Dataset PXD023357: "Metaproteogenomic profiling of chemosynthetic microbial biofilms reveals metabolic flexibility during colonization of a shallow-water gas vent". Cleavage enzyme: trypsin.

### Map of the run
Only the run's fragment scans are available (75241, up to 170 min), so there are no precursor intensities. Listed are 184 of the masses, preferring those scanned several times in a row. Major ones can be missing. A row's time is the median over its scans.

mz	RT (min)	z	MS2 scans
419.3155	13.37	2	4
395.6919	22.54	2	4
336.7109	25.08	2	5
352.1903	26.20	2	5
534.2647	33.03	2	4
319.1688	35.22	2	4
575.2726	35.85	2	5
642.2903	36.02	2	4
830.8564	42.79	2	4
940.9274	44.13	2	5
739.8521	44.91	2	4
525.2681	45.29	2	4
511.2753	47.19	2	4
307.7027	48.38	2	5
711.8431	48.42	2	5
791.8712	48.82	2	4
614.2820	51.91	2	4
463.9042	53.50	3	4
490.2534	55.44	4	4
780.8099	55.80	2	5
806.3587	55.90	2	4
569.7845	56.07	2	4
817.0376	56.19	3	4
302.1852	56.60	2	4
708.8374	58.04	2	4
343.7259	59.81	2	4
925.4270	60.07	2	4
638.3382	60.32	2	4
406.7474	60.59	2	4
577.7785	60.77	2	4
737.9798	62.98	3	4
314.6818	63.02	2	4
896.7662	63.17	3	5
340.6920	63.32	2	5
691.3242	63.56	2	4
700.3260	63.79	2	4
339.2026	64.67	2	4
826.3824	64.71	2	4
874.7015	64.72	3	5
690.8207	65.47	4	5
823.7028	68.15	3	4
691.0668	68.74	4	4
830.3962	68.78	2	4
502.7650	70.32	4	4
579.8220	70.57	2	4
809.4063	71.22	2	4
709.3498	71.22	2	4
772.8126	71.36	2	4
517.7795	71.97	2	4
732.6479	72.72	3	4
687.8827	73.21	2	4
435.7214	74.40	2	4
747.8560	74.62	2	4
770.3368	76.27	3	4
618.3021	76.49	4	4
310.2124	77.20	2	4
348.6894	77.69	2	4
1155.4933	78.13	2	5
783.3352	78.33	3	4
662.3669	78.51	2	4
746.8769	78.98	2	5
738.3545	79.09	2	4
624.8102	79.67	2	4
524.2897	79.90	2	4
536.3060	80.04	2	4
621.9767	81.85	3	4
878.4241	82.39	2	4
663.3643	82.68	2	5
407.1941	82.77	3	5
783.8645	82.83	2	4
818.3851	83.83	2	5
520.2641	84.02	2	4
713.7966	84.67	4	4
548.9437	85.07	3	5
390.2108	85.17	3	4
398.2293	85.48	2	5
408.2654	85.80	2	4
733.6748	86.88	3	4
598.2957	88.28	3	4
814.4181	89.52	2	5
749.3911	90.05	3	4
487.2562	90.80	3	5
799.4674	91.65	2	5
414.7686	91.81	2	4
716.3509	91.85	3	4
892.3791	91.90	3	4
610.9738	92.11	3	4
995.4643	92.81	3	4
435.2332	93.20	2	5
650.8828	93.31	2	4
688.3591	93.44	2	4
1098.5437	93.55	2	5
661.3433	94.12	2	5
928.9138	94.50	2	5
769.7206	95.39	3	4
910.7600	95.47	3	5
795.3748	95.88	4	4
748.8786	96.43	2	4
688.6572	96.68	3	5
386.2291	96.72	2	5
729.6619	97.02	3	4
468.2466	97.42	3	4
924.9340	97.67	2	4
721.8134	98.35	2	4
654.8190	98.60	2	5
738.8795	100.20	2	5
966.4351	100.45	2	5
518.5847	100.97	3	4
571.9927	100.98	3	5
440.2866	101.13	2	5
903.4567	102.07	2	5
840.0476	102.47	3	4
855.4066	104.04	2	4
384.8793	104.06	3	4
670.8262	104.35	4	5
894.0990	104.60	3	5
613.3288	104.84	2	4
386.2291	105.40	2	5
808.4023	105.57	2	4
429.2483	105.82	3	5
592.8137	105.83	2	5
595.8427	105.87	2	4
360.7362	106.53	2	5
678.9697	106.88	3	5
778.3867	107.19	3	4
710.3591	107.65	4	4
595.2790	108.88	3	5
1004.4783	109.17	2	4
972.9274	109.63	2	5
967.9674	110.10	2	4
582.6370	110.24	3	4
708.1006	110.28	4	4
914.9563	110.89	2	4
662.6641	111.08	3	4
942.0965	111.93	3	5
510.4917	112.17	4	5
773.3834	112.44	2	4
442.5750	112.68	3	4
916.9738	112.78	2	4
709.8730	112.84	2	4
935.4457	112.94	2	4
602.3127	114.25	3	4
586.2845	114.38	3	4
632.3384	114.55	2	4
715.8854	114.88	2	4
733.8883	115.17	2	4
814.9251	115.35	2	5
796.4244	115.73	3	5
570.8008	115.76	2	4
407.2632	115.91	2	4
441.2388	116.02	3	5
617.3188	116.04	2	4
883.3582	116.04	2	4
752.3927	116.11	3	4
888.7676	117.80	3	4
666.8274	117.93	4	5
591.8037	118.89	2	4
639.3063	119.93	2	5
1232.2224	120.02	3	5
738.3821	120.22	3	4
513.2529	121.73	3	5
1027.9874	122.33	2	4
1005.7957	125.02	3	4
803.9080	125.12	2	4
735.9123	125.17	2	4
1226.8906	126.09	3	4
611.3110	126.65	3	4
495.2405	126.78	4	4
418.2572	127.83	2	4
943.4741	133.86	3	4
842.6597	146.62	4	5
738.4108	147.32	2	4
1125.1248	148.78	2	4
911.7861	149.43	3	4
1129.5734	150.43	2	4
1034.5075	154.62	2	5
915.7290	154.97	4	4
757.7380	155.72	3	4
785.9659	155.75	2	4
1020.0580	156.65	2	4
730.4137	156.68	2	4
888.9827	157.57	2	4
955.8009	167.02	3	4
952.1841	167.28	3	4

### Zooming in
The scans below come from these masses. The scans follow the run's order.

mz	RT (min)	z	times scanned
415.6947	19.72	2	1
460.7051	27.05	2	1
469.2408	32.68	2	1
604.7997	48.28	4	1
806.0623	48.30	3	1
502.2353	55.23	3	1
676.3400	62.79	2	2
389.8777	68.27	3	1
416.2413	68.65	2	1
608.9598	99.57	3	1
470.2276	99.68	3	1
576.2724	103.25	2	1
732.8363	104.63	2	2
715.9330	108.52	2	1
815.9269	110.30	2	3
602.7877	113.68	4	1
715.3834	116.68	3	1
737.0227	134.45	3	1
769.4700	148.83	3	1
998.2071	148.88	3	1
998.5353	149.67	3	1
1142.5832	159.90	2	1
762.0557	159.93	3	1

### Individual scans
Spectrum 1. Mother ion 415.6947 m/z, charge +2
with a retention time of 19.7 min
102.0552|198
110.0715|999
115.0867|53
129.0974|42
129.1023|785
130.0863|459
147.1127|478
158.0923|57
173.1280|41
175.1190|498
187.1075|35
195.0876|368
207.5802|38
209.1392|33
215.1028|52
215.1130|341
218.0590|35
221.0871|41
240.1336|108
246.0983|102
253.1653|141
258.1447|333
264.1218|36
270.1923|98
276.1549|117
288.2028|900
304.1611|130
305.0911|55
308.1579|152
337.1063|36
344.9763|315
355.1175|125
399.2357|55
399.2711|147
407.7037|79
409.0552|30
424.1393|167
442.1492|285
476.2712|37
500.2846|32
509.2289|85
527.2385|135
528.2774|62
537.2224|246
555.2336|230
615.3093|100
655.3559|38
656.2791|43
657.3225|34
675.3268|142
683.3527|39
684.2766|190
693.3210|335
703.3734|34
Candidate sequences:
1. HGC(cam)SLEK - 0.98
Assignments:
y(1)+	147.1127
y(2)+	276.1549
y(4)+	476.2712
y(6)+	693.3210
b(2)+	195.0876
b(3)+	355.1175
b(4)+	442.1492
b(5)+	555.2336
b(6)+	684.2766
y(1)-H2O+	129.1023
y(1)-NH3+	130.0863
y(2)-H2O+	258.1447
b(3)-H2O+	337.1063
b(4)-H2O+	424.1393
b(5)-H2O+	537.2224
a(5)+	527.2385
a(6)+	656.2791
internal-GC(cam)	218.0590
internal-GC(cam)S	305.0911
imm E	102.0552
imm H	110.0715

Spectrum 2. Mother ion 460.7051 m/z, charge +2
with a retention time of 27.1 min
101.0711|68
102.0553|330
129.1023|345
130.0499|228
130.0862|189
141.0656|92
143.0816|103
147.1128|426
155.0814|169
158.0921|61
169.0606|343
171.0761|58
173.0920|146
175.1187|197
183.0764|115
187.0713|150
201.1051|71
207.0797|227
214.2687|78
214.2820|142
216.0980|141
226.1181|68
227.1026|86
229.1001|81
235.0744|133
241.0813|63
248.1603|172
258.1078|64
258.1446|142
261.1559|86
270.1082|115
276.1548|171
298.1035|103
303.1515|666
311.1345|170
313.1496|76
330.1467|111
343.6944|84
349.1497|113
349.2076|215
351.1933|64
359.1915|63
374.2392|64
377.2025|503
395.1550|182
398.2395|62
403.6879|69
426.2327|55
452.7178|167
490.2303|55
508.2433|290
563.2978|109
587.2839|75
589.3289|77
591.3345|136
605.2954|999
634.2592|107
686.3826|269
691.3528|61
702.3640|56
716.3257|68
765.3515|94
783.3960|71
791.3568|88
Candidate sequences:
1. EGEPMTEK - 0.99
Assignments:
y(1)+	147.1128
y(2)+	276.1548
y(3)+	377.2025
y(4)+	508.2433
y(5)+	605.2954
y(5)++	303.1515
y(7)+	791.3568
b(2)+	187.0713
y(1)-H2O+	129.1023
y(1)-NH3+	130.0862
y(2)-H2O+	258.1446
y(3)-H2O+	359.1915
y(4)-H2O+	490.2303
y(5)-H2O+	587.2839
y(6)-H2O+	716.3257
b(2)-H2O+	169.0606
b(3)-H2O+	298.1035
b(4)-H2O+	395.1550
a(1)+	102.0553
internal-PM-CO	201.1051
internal-EP	227.1026
internal-PM	229.1001
internal-PMT	330.1467

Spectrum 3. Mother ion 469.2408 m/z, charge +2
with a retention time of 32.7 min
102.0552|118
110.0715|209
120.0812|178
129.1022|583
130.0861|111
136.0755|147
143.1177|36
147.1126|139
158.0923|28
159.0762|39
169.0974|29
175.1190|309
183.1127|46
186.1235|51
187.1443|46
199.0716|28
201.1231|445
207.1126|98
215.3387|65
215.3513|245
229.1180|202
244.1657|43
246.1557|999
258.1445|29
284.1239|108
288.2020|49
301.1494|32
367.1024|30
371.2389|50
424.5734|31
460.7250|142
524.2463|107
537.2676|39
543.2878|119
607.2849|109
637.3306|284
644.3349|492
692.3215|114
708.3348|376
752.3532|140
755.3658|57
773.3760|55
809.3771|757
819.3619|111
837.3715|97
Candidate sequences:
1. KGDLYDAR - 0.99
Assignments:
y(1)+	175.1190
y(2)+	246.1557
y(4)+	524.2463
y(5)+	637.3306
y(6)+	752.3532
y(7)+	809.3771
b(2)+	186.1235
b(3)+	301.1494
b(6)+	692.3215
y(1)-NH3+	158.0923
b(2)-NH3+	169.0974
b(3)-NH3+	284.1239
precursor-NH3++	460.7250
internal-DL-CO	201.1231
internal-DL	229.1180
imm Y	136.0755

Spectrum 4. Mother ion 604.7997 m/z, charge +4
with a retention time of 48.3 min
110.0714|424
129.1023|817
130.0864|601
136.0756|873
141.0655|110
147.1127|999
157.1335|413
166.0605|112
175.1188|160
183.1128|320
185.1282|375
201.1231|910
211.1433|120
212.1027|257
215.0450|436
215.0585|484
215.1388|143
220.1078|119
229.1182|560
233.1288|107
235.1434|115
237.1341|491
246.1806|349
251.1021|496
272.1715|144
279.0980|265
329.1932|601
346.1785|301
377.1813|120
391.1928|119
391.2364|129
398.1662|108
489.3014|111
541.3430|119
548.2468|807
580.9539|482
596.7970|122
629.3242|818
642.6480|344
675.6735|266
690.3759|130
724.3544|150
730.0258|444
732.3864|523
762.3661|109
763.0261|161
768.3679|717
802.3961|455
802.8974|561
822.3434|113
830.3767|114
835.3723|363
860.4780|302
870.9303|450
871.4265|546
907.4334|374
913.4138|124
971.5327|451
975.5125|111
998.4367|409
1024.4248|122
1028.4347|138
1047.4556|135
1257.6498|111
Candidate sequences:
1. IDYVNAHGTSTPANDKNETAAVK - 0.99
Assignments:
y(1)+	147.1127
y(2)+	246.1806
y(5)+	489.3014
y(7)+	732.3864
y(8)+	860.4780
y(9)+	975.5125
y(12)+	1257.6498
y(12)++	629.3242
y(16)++	802.3961
y(17)++	870.9303
y(17)+++	580.9539
y(19)+++	642.6480
y(20)+++	675.6735
y(21)+++	730.0258
y(22)+++	768.3679
b(2)+	229.1182
y(1)-H2O+	129.1023
y(1)-NH3+	130.0864
a(2)+	201.1231
internal-DY-CO	251.1021
internal-DY	279.0980
internal-YVN	377.1813
internal-PAND	398.1662
imm H	110.0714
imm Y	136.0756
y(16)++ iso1	802.8974
y(17)++ iso1	871.4265

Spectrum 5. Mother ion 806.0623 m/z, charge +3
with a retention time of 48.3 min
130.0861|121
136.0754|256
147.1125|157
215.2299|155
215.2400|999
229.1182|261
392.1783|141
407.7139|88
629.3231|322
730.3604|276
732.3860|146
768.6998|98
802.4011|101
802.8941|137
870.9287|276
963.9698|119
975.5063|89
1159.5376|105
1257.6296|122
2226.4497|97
The same neutral mass as scan 4, at another charge and at about the same time. The peaks in common include that scan's b(2)+, y(1)+, y(7)+, y(9)+, y(12)+, y(12)++, y(16)++ and y(17)++.
Candidate sequences:
1. IDYVNAHGTSTPANDKNETAAVK - 0.90
Assignments:
y(1)+	147.1125
y(7)+	732.3860
y(9)+	975.5063
y(12)+	1257.6296
y(12)++	629.3231
y(16)++	802.4011
y(17)++	870.9287
b(2)+	229.1182
b(3)+	392.1783
b(11)+	1159.5376
y(1)-NH3+	130.0861
imm Y	136.0754

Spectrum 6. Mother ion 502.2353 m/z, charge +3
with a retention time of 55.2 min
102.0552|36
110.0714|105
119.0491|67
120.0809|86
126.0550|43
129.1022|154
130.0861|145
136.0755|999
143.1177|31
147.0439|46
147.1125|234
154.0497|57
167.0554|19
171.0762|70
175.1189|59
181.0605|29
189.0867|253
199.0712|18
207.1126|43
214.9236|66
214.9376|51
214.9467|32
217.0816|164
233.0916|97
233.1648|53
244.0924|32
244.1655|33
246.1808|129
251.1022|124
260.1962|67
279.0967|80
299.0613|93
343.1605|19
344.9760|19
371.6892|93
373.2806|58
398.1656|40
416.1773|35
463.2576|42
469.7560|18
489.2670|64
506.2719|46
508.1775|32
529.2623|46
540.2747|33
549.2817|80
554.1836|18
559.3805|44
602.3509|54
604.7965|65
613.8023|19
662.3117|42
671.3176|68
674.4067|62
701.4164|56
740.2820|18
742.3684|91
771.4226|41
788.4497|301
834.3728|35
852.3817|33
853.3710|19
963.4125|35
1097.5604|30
Candidate sequences:
1. YDEN(deam)GHSVINEVK - 0.98
Assignments:
y(1)+	147.1125
y(2)+	246.1808
y(4)+	489.2670
y(5)+	602.3509
y(6)+	701.4164
y(7)+	788.4497
y(8)++	463.2576
y(10)+	1097.5604
y(10)++	549.2817
y(11)++	613.8023
y(12)++	671.3176
b(2)+	279.0967
y(1)-H2O+	129.1022
y(1)-NH3+	130.0861
y(7)-NH3+	771.4226
y(10)-H2O++	540.2747
y(11)-H2O++	604.7965
y(12)-H2O++	662.3117
a(2)+	251.1022
internal-NE	244.0924
internal-NEV	343.1605
imm E	102.0552
imm H	110.0714
imm Y	136.0755

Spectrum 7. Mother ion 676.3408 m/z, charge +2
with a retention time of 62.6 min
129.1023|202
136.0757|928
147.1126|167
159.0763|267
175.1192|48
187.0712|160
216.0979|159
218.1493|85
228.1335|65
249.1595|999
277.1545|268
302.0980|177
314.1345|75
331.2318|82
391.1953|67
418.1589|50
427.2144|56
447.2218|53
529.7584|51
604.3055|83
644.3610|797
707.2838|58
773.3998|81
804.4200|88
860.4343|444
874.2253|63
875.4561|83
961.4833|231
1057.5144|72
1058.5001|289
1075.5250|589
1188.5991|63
Candidate sequences:
1. YLNTSEPSELAK - 0.99
Assignments:
y(1)+	147.1126
y(2)+	218.1493
y(3)+	331.2318
y(6)+	644.3610
y(7)+	773.3998
y(8)+	860.4343
y(9)+	961.4833
y(10)+	1075.5250
y(11)+	1188.5991
b(2)+	277.1545
b(3)+	391.1953
y(1)-H2O+	129.1023
y(10)-H2O+	1057.5144
y(10)-NH3+	1058.5001
y(10)-NH3++	529.7584
a(2)+	249.1595
internal-NT	216.0979
internal-LN	228.1335
internal-SEP	314.1345
internal-PSEL	427.2144
imm Y	136.0757

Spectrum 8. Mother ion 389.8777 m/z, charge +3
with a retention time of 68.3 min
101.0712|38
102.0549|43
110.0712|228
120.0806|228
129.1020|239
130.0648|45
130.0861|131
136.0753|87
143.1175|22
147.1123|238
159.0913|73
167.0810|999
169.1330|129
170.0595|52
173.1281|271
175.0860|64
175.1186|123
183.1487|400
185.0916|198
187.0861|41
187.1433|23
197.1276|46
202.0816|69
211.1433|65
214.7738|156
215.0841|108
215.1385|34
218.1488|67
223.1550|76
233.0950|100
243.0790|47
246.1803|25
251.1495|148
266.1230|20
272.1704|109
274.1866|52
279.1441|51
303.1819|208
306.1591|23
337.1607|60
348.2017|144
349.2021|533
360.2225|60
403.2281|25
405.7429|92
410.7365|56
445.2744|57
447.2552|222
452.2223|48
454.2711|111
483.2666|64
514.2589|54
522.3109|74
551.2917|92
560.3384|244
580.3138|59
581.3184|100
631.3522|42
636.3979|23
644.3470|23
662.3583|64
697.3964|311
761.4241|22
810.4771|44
Candidate sequences:
1. EMPIHISNVK - 0.99
Assignments:
y(1)+	147.1123
y(2)+	246.1803
y(3)+	360.2225
y(4)+	447.2552
y(5)+	560.3384
y(6)+	697.3964
y(6)++	349.2021
y(7)+	810.4771
y(7)++	405.7429
y(8)++	454.2711
y(8)+++	303.1819
y(1)-H2O+	129.1020
y(1)-NH3+	130.0861
b(2)-H2O+	243.0790
a(1)+	102.0549
a(2)+	233.0950
internal-PIH	348.2017
internal-HISN	452.2223
internal-PIHISN	662.3583
imm H	110.0712

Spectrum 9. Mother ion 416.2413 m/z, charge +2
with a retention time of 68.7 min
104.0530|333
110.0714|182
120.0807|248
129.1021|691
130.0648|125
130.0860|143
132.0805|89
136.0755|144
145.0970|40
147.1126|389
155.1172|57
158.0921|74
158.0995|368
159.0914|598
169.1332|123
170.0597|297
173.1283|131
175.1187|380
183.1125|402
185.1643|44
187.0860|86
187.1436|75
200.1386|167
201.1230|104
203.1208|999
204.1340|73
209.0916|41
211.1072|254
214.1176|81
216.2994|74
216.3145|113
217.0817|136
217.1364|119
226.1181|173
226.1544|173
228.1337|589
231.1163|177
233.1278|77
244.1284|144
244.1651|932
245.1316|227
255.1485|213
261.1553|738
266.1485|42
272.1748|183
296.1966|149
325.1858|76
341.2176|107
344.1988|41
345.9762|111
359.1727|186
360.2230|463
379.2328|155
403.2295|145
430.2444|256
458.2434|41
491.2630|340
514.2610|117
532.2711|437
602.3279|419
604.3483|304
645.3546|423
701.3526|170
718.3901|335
Candidate sequences:
1. LNLMVNK - 0.95
Assignments:
y(1)+	147.1126
y(2)+	261.1553
y(3)+	360.2230
y(4)+	491.2630
y(5)+	604.3483
y(6)+	718.3901
b(2)+	228.1337
b(3)+	341.2176
y(1)-H2O+	129.1021
y(1)-NH3+	130.0860
y(2)-NH3+	244.1284
b(2)-NH3+	211.1072
a(2)+	200.1386
internal-LMV	344.1988
internal-NLM	359.1727
internal-NLMV	458.2434
imm M	104.0530

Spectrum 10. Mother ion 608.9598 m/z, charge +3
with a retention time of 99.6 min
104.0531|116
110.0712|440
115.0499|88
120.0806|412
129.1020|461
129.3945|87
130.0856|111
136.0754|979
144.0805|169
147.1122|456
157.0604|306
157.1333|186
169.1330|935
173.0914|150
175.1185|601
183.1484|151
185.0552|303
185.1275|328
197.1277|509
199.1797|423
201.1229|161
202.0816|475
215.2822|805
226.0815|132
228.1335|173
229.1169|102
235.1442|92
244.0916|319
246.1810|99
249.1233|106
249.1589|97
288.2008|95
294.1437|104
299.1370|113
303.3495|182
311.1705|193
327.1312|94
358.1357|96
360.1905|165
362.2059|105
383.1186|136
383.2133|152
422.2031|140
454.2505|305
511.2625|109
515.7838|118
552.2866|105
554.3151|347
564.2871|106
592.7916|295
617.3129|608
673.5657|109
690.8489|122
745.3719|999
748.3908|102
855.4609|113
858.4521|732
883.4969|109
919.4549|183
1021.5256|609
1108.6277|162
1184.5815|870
Candidate sequences:
1. SNENPVYYIQYAHAR - 0.99
Assignments:
y(1)+	175.1185
y(3)+	383.2133
y(4)+	454.2505
y(5)+	617.3129
y(6)+	745.3719
y(7)+	858.4521
y(8)+	1021.5256
y(8)++	511.2625
y(9)+	1184.5815
y(9)++	592.7916
y(11)++	690.8489
b(2)+	202.0816
b(2)-NH3+	185.0552
internal-PV-CO	169.1330
internal-PV	197.1277
internal-NE-H2O	226.0815
internal-NE	244.0916
internal-YY-CO	299.1370
internal-NPV	311.1705
internal-YY	327.1312
internal-NEN	358.1357
internal-PVY	360.1905
imm H	110.0712
imm Y	136.0754

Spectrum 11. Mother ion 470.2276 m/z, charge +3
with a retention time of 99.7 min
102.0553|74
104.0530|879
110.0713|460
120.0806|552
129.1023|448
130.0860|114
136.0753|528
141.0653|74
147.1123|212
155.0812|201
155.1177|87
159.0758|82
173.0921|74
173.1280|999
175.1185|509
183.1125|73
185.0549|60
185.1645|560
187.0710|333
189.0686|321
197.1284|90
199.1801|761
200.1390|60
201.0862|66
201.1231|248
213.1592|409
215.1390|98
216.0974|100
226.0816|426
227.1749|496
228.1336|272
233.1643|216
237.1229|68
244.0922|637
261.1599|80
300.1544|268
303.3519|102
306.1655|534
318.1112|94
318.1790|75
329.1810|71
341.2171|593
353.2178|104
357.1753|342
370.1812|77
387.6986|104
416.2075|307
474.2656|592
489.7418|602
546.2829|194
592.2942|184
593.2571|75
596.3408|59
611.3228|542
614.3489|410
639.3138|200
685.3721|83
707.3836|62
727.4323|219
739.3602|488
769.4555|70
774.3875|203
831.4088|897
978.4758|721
Candidate sequences:
1. MGELFGYHGLER - 0.99
Assignments:
y(1)+	175.1185
y(4)+	474.2656
y(5)+	611.3228
y(5)++	306.1655
y(6)+	774.3875
y(6)++	387.6986
y(7)+	831.4088
y(7)++	416.2075
y(8)+	978.4758
y(8)++	489.7418
y(9)++	546.2829
y(11)++	639.3138
b(2)+	189.0686
b(3)+	318.1112
internal-GE-CO	159.0758
internal-GE	187.0710
internal-LF-CO	233.1643
internal-LF	261.1599
internal-GEL	300.1544
internal-LFG	318.1790
imm E	102.0553
imm M	104.0530
imm H	110.0713
imm F	120.0806
imm Y	136.0753

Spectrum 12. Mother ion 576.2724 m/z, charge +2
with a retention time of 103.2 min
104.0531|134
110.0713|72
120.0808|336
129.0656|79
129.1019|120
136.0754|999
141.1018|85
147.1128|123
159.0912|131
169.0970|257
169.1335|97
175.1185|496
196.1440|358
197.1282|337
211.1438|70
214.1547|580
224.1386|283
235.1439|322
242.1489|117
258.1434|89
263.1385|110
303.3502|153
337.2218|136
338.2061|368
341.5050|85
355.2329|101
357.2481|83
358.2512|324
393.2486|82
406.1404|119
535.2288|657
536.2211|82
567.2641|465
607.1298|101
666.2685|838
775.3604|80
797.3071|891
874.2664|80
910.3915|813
Candidate sequences:
1. QLLMMGGMDR - 0.99
Assignments:
y(1)+	175.1185
y(5)+	535.2288
y(6)+	666.2685
y(7)+	797.3071
y(8)+	910.3915
b(2)+	242.1489
b(3)+	355.2329
b(2)-H2O+	224.1386
b(3)-H2O+	337.2218
b(3)-NH3+	338.2061
a(2)+	214.1547
precursor-H2O++	567.2641
imm M	104.0531

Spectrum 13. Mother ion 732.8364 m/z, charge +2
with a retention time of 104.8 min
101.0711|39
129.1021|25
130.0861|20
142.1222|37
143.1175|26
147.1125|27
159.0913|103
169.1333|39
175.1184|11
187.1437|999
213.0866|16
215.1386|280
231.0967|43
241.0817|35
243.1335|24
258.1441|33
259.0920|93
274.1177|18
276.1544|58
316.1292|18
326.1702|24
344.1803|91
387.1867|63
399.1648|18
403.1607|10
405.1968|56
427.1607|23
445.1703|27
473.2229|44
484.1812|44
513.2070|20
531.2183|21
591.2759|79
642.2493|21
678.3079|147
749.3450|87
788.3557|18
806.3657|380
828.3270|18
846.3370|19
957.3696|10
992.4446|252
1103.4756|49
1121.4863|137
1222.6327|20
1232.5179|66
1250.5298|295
Candidate sequences:
1. TIEQ(deam)WGASWEEK - 0.99
Assignments:
y(1)+	147.1125
y(2)+	276.1544
y(3)+	405.1968
y(4)+	591.2759
y(5)+	678.3079
y(6)+	749.3450
y(7)+	806.3657
y(8)+	992.4446
y(9)+	1121.4863
y(10)+	1250.5298
b(2)+	215.1386
b(3)+	344.1803
b(4)+	473.2229
y(1)-H2O+	129.1021
y(1)-NH3+	130.0861
y(2)-H2O+	258.1441
y(3)-H2O+	387.1867
y(7)-H2O+	788.3557
y(9)-H2O+	1103.4756
y(10)-H2O+	1232.5179
b(3)-H2O+	326.1702
a(2)+	187.1437
internal-EQ(deam)-CO	231.0967
internal-EQ(deam)-H2O	241.0817
internal-IE	243.1335
internal-EQ(deam)	259.0920
internal-SW	274.1177
internal-Q(deam)W	316.1292
internal-SWE	403.1607
internal-EQ(deam)W-H2O	427.1607
internal-EQ(deam)W	445.1703
imm W	159.0913

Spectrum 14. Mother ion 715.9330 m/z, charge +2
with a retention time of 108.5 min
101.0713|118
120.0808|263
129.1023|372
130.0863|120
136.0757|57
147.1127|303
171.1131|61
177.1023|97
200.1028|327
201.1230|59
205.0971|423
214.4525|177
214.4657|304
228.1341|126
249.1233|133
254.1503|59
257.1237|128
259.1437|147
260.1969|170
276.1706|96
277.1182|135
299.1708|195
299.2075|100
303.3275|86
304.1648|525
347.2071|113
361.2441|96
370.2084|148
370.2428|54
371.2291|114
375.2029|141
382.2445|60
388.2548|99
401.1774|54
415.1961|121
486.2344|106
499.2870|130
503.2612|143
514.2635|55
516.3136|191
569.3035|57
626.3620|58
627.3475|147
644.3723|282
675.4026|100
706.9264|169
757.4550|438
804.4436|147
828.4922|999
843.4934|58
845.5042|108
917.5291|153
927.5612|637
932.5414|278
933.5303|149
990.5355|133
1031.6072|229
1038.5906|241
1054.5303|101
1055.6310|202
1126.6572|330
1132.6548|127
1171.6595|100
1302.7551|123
Candidate sequences:
1. KGLTVSGLSINTLK - 0.99
Assignments:
y(1)+	147.1127
y(2)+	260.1969
y(3)+	361.2441
y(6)+	675.4026
y(8)+	845.5042
y(9)+	932.5414
y(10)+	1031.6072
y(11)+	1132.6548
y(13)+	1302.7551
b(3)+	299.2075
b(9)+	843.4934
b(12)+	1171.6595
y(1)-H2O+	129.1023
y(1)-NH3+	130.0863
b(4)-H2O+	382.2445
precursor-H2O++	706.9264
internal-GLTV	371.2291

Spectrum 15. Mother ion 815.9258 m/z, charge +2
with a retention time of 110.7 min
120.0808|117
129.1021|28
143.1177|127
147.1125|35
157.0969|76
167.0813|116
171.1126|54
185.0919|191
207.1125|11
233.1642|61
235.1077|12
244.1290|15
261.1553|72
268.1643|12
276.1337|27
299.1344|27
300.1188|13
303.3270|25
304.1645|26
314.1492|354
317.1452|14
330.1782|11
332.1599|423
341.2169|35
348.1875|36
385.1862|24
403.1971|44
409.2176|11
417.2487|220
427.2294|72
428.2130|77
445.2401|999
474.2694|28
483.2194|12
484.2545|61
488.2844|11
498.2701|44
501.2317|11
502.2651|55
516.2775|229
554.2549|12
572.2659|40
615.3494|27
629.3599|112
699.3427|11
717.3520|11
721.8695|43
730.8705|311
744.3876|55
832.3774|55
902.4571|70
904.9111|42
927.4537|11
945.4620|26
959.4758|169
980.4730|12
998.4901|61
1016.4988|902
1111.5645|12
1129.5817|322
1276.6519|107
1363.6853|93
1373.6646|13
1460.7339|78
Candidate sequences:
1. AVPSFIGGSADLAPSNK - 0.90
2. GIPSFLGGSADLAPSNK - 0.10
The fragments do not clearly separate these candidates.
Assignments, assuming the first:
y(1)+	147.1125
y(2)+	261.1553
y(3)+	348.1875
y(4)+	445.2401
y(5)+	516.2775
y(6)+	629.3599
y(7)+	744.3876
y(9)+	902.4571
y(10)+	959.4758
y(11)+	1016.4988
y(12)+	1129.5817
y(13)+	1276.6519
y(14)+	1363.6853
y(15)+	1460.7339
y(15)++	730.8705
b(2)+	171.1126
b(3)+	268.1643
b(5)+	502.2651
b(6)+	615.3494
y(1)-H2O+	129.1021
y(2)-NH3+	244.1290
y(3)-H2O+	330.1782
y(4)-H2O+	427.2294
y(4)-NH3+	428.2130
y(5)-H2O+	498.2701
y(11)-H2O+	998.4901
y(12)-H2O+	1111.5645
y(15)-H2O++	721.8695
b(5)-H2O+	484.2545
a(2)+	143.1177
a(5)+	474.2694
internal-PS-CO	157.0969
internal-PS-H2O	167.0813
internal-PS	185.0919
internal-SF-CO	207.1125
internal-SF	235.1077
internal-PSN	299.1344
internal-PSF-H2O	314.1492
internal-PSF	332.1599
imm F	120.0808

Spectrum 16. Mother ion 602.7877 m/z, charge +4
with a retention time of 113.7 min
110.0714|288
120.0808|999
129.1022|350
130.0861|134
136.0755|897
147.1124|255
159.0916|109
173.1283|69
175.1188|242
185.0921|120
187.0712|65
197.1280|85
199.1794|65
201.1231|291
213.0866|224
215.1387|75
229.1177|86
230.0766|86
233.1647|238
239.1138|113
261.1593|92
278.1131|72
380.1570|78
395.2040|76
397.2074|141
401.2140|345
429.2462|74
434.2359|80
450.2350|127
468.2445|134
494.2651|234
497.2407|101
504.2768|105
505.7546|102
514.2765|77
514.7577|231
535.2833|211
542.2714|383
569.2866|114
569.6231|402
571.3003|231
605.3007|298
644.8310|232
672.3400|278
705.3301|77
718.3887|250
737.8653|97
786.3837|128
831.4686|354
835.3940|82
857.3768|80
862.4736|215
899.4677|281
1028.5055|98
Candidate sequences:
1. HTVGFYNDGEFLELNHTATSR - 0.50
2. HTVGFYNDGEFIELNHTATSR - 0.50
I/L variants: identical fragment masses.
Assignments, assuming the first:
y(1)+	175.1188
y(4)+	434.2359
y(5)+	535.2833
y(6)+	672.3400
y(7)+	786.3837
y(8)+	899.4677
y(8)++	450.2350
y(9)+	1028.5055
y(9)++	514.7577
y(10)++	571.3003
y(11)++	644.8310
y(13)++	737.8653
b(2)+	239.1138
b(4)+	395.2040
b(5)+	542.2714
b(6)+	705.3301
y(9)-H2O++	505.7546
a(5)+	514.2765
internal-TV-CO	173.1283
internal-GE	187.0712
internal-TV	201.1231
internal-ND	230.0766
internal-FL-CO	233.1647
internal-FL	261.1593
internal-YN	278.1131
imm H	110.0714
imm F	120.0808
imm Y	136.0755

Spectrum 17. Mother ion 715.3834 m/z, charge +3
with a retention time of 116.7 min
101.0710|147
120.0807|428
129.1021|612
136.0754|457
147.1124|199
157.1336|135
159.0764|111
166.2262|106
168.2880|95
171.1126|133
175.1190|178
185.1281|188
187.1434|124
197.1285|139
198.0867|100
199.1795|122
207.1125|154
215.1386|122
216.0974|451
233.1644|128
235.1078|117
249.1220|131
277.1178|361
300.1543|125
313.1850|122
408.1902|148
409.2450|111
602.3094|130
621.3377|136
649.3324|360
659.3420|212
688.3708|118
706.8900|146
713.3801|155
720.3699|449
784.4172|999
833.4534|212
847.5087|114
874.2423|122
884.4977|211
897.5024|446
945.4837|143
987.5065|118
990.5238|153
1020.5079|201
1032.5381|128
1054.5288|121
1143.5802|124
Candidate sequences:
1. KEQVN(deam)LAISQAQLALQM(ox)NK - 0.65
2. KEQ(deam)VNLAISQAQLALQM(ox)NK - 0.30
The site of the modification is ambiguous.
Assignments, assuming the first:
y(1)+	147.1124
y(3)+	408.1902
y(5)+	649.3324
y(6)+	720.3699
y(7)+	833.4534
b(6)+	713.3801
b(7)+	784.4172
b(8)+	897.5024
y(1)-H2O+	129.1021
y(10)-NH3+	1143.5802
internal-N(deam)LA	300.1543
internal-AQL	313.1850
imm Q	101.0710

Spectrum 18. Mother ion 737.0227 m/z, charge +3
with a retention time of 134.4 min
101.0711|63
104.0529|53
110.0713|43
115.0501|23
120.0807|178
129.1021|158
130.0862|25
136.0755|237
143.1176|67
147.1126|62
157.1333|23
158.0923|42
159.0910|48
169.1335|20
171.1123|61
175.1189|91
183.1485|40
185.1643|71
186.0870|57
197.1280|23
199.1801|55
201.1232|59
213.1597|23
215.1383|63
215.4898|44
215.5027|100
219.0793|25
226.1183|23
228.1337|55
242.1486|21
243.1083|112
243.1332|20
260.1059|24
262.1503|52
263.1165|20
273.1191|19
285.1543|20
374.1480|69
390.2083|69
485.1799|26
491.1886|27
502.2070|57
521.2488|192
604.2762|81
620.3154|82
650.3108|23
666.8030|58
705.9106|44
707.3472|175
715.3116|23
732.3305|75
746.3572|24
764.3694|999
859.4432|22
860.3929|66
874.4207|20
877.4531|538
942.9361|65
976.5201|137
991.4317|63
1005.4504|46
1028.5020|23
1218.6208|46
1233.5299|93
Candidate sequences:
1. MSSGQLQQMGGQVLGAVM(ox)QSR - 0.99
Assignments:
y(1)+	175.1189
y(2)+	262.1503
y(3)+	390.2083
y(6)+	707.3472
y(7)+	764.3694
y(8)+	877.4531
y(9)+	976.5201
y(12)+	1218.6208
b(2)+	219.0793
b(5)+	491.1886
b(6)+	604.2762
b(7)+	732.3305
b(8)+	860.3929
b(9)+	991.4317
b(12)+	1233.5299
y(1)-NH3+	158.0923
y(7)-H2O+	746.3572
y(8)-H2O+	859.4432
b(7)-NH3+	715.3116
internal-GG	115.0501
internal-LG-CO	143.1176
internal-LG	171.1123
internal-VL-CO	185.1643
internal-GQ	186.0870
internal-VL	213.1597
internal-QV	228.1337
internal-QL	242.1486
internal-GGQ	243.1083
internal-QM	260.1059
internal-SGQ	273.1191
internal-GQV	285.1543
internal-QMGG	374.1480
imm Q	101.0711
imm M	104.0529

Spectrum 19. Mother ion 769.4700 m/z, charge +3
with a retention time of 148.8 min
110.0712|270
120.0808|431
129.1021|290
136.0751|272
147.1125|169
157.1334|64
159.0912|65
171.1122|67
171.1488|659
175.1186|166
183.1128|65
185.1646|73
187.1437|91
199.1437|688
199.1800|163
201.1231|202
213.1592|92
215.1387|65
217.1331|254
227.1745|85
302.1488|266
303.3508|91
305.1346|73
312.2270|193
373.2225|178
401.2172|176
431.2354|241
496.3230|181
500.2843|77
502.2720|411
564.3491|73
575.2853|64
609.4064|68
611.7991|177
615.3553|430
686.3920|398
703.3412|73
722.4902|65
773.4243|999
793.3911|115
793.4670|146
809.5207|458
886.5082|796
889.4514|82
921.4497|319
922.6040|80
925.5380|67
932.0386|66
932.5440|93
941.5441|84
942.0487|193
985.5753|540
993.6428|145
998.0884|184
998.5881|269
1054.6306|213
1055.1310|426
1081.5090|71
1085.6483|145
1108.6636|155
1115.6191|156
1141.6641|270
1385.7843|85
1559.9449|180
Candidate sequences:
1. VVIIANHPLGALDALSLIHLVK - 0.99
Assignments:
y(1)+	147.1125
y(4)+	496.3230
y(5)+	609.4064
y(6)+	722.4902
y(7)+	809.5207
y(8)+	922.6040
y(9)+	993.6428
y(10)+	1108.6636
y(15)+	1559.9449
y(18)++	941.5441
y(19)++	998.0884
y(20)++	1054.6306
b(2)+	199.1437
b(3)+	312.2270
b(11)+	1085.6483
y(1)-H2O+	129.1021
y(18)-H2O++	932.5440
a(2)+	171.1488
imm H	110.0712
y(19)++ iso1	998.5881
y(20)++ iso1	1055.1310

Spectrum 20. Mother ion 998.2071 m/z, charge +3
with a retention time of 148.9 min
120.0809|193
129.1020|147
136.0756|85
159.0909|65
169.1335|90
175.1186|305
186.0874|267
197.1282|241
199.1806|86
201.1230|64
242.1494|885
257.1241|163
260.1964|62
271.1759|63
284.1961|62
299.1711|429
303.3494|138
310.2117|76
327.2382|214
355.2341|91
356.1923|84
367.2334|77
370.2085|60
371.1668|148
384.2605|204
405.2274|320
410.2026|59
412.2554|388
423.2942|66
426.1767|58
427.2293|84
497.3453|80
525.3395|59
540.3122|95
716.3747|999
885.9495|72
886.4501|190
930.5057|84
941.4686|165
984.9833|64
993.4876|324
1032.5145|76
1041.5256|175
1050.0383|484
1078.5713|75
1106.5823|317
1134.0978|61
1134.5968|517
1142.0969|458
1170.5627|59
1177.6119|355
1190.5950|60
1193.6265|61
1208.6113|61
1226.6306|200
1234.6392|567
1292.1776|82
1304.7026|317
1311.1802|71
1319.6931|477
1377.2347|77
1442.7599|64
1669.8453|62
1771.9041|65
Candidate sequences:
1. GALIGINAAILSQTGGNHGIGFTIPVDMVR - 0.99
Assignments:
y(1)+	175.1186
y(3)+	405.2274
y(6)+	716.3747
y(8)+	930.5057
y(10)+	1134.5968
y(12)+	1304.7026
y(16)+	1669.8453
y(17)++	885.9495
y(19)++	993.4876
y(20)++	1050.0383
y(21)++	1106.5823
y(22)++	1142.0969
y(23)++	1177.6119
y(24)++	1234.6392
y(26)++	1319.6931
b(3)+	242.1494
b(4)+	355.2341
b(5)+	412.2554
b(6)+	525.3395
y(18)-NH3++	941.4686
y(19)-NH3++	984.9833
y(20)-NH3++	1041.5256
y(26)-NH3++	1311.1802
a(4)+	327.2382
a(5)+	384.2605
a(6)+	497.3453
internal-PV-CO	169.1335
internal-NA	186.0874
internal-PV	197.1282
internal-LS	201.1230
internal-NAA	257.1241
internal-LIG	284.1961
internal-INA	299.1711
internal-IPV	310.2117
internal-GINA	356.1923
internal-INAA	370.2085
imm F	120.0809

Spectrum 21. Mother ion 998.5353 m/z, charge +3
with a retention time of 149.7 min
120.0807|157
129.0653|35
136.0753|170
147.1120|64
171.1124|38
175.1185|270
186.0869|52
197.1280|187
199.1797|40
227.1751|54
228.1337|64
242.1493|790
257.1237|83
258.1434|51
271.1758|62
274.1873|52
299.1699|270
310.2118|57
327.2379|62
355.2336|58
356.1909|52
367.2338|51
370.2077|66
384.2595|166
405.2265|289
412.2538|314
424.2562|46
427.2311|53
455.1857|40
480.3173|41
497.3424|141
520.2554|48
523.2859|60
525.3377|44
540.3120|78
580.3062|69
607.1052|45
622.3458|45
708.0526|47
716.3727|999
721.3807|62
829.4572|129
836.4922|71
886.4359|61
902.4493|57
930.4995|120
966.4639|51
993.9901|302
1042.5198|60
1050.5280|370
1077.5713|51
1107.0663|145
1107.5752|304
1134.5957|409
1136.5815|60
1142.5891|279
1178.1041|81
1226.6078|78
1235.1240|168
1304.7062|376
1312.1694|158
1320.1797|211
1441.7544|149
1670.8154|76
Relative to scan 20, this peptide measures about 0.98 Da heavier. The peaks in common include that scan's b(5)+, b(6)+, y(1)+, y(3)+, y(6)+, y(8)+, y(10)+ and y(12)+. Moved by the same mass, divided by the ion's charge: that scan's y(16)+ to 1670.8154, y(17)++ to 886.4359, y(19)++ to 993.9901, y(20)++ to 1050.5280, y(21)++ to 1107.0663.
Candidate sequences:
1. GALIGINAAILSQTGGN(deam)HGIGFTIPVDMVR - 0.90
Assignments:
y(1)+	175.1185
y(2)+	274.1873
y(3)+	405.2265
y(4)+	520.2554
y(6)+	716.3727
y(7)+	829.4572
y(8)+	930.4995
y(9)+	1077.5713
y(10)+	1134.5957
y(12)+	1304.7062
y(13)+	1441.7544
y(13)++	721.3807
y(16)+	1670.8154
y(17)++	886.4359
y(19)++	993.9901
y(20)++	1050.5280
y(21)++	1107.0663
y(22)++	1142.5891
y(23)++	1178.1041
y(24)++	1235.1240
y(26)++	1320.1797
b(2)+	129.0653
b(3)+	242.1493
b(4)+	355.2336
b(5)+	412.2538
b(6)+	525.3377
y(24)-NH3++	1226.6078
a(4)+	327.2379
a(5)+	384.2595
a(6)+	497.3424
internal-IG	171.1124
internal-NA	186.0869
internal-PV	197.1280
internal-LI-CO	199.1797
internal-LI	227.1751
internal-IN	228.1337
internal-NAA	257.1237
internal-INA	299.1699
internal-IPV	310.2118
internal-GINA	356.1909
internal-INAA	370.2077
imm F	120.0807
y(21)++ iso1	1107.5752

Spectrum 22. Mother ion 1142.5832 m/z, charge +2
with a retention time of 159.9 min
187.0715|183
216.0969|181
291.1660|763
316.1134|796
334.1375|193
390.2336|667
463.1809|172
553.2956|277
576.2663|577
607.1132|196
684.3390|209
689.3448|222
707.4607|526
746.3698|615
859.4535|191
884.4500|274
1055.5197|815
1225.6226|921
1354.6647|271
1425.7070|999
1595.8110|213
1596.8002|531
Candidate sequences:
1. ADEIFLGIAEGIGNTVMYVGSK - 0.55
2. ADEIFLGIAEGLGNTVMYVGSK - 0.45
I/L variants: identical fragment masses.
Assignments, assuming the first:
y(3)+	291.1660
y(4)+	390.2336
y(5)+	553.2956
y(6)+	684.3390
y(8)+	884.4500
y(10)+	1055.5197
y(12)+	1225.6226
y(13)+	1354.6647
y(14)+	1425.7070
y(16)+	1595.8110
b(2)+	187.0715
b(3)+	316.1134
b(5)+	576.2663
b(6)+	689.3448
b(7)+	746.3698
b(8)+	859.4535
internal-NT	216.0969

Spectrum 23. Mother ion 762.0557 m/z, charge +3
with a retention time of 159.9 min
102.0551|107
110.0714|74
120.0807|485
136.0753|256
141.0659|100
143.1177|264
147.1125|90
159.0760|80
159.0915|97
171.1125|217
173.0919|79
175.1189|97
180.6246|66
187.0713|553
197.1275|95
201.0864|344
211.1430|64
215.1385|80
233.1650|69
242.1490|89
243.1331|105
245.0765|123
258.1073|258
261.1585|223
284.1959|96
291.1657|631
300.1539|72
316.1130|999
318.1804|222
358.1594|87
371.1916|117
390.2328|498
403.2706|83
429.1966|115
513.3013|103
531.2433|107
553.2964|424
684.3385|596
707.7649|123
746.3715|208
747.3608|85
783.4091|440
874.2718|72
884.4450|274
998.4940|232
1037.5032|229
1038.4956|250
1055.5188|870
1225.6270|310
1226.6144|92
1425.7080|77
Candidate sequences:
1. ADEIFLGIAEGIGNTVMYVGSK - 0.55
2. ADEIFLGIAEGLGNTVMYVGSK - 0.45
I/L variants: identical fragment masses.
Assignments, assuming the first:
y(1)+	147.1125
y(3)+	291.1657
y(4)+	390.2328
y(5)+	553.2964
y(6)+	684.3385
y(7)+	783.4091
y(8)+	884.4450
y(9)+	998.4940
y(10)+	1055.5188
y(12)+	1225.6270
y(14)+	1425.7080
b(2)+	187.0713
b(3)+	316.1130
b(4)+	429.1966
b(7)+	746.3715
y(10)-H2O+	1037.5032
y(10)-NH3+	1038.4956
a(2)+	159.0760
internal-LG-CO	143.1177
internal-LG	171.1125
internal-AE-CO	173.0919
internal-AE	201.0864
internal-EI-CO	215.1385
internal-IF-CO	233.1650
internal-GIA	242.1490
internal-EI	243.1331
internal-DE	245.0765
internal-AEG	258.1073
internal-IF	261.1585
internal-LGI	284.1959
internal-EGI	300.1539
internal-FLG	318.1804
internal-DEI	358.1594
internal-GIAE	371.1916
imm E	102.0551
imm F	120.0807
imm Y	136.0753

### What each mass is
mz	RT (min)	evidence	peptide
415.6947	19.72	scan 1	HGC(cam)SLEK
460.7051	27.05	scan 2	EGEPMTEK
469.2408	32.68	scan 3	KGDLYDAR
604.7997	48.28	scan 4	IDYVNAHGTSTPANDKNETAAVK
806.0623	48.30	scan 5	IDYVNAHGTSTPANDKNETAAVK
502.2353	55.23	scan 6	YDEN(deam)GHSVINEVK
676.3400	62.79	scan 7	YLNTSEPSELAK
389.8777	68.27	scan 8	EMPIHISNVK
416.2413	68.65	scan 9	LNLMVNK
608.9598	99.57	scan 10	SNENPVYYIQYAHAR
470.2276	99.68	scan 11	MGELFGYHGLER
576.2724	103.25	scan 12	QLLMMGGMDR
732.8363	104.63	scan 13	TIEQ(deam)WGASWEEK
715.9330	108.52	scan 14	KGLTVSGLSINTLK
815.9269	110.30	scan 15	AVPSFIGGSADLAPSNK
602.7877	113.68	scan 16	HTVGFYNDGEFLELNHTATSR (I or L uncertain)
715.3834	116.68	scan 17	KEQVN(deam)LAISQAQLALQM(ox)NK (site uncertain)
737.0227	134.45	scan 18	MSSGQLQQMGGQVLGAVM(ox)QSR
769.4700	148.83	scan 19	VVIIANHPLGALDALSLIHLVK
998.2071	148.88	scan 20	GALIGINAAILSQTGGNHGIGFTIPVDMVR
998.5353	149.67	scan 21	GALIGINAAILSQTGGN(deam)HGIGFTIPVDMVR
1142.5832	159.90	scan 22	ADEIFLGIAEGIGNTVMYVGSK (I or L uncertain)
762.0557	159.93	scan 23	ADEIFLGIAEGIGNTVMYVGSK (I or L uncertain)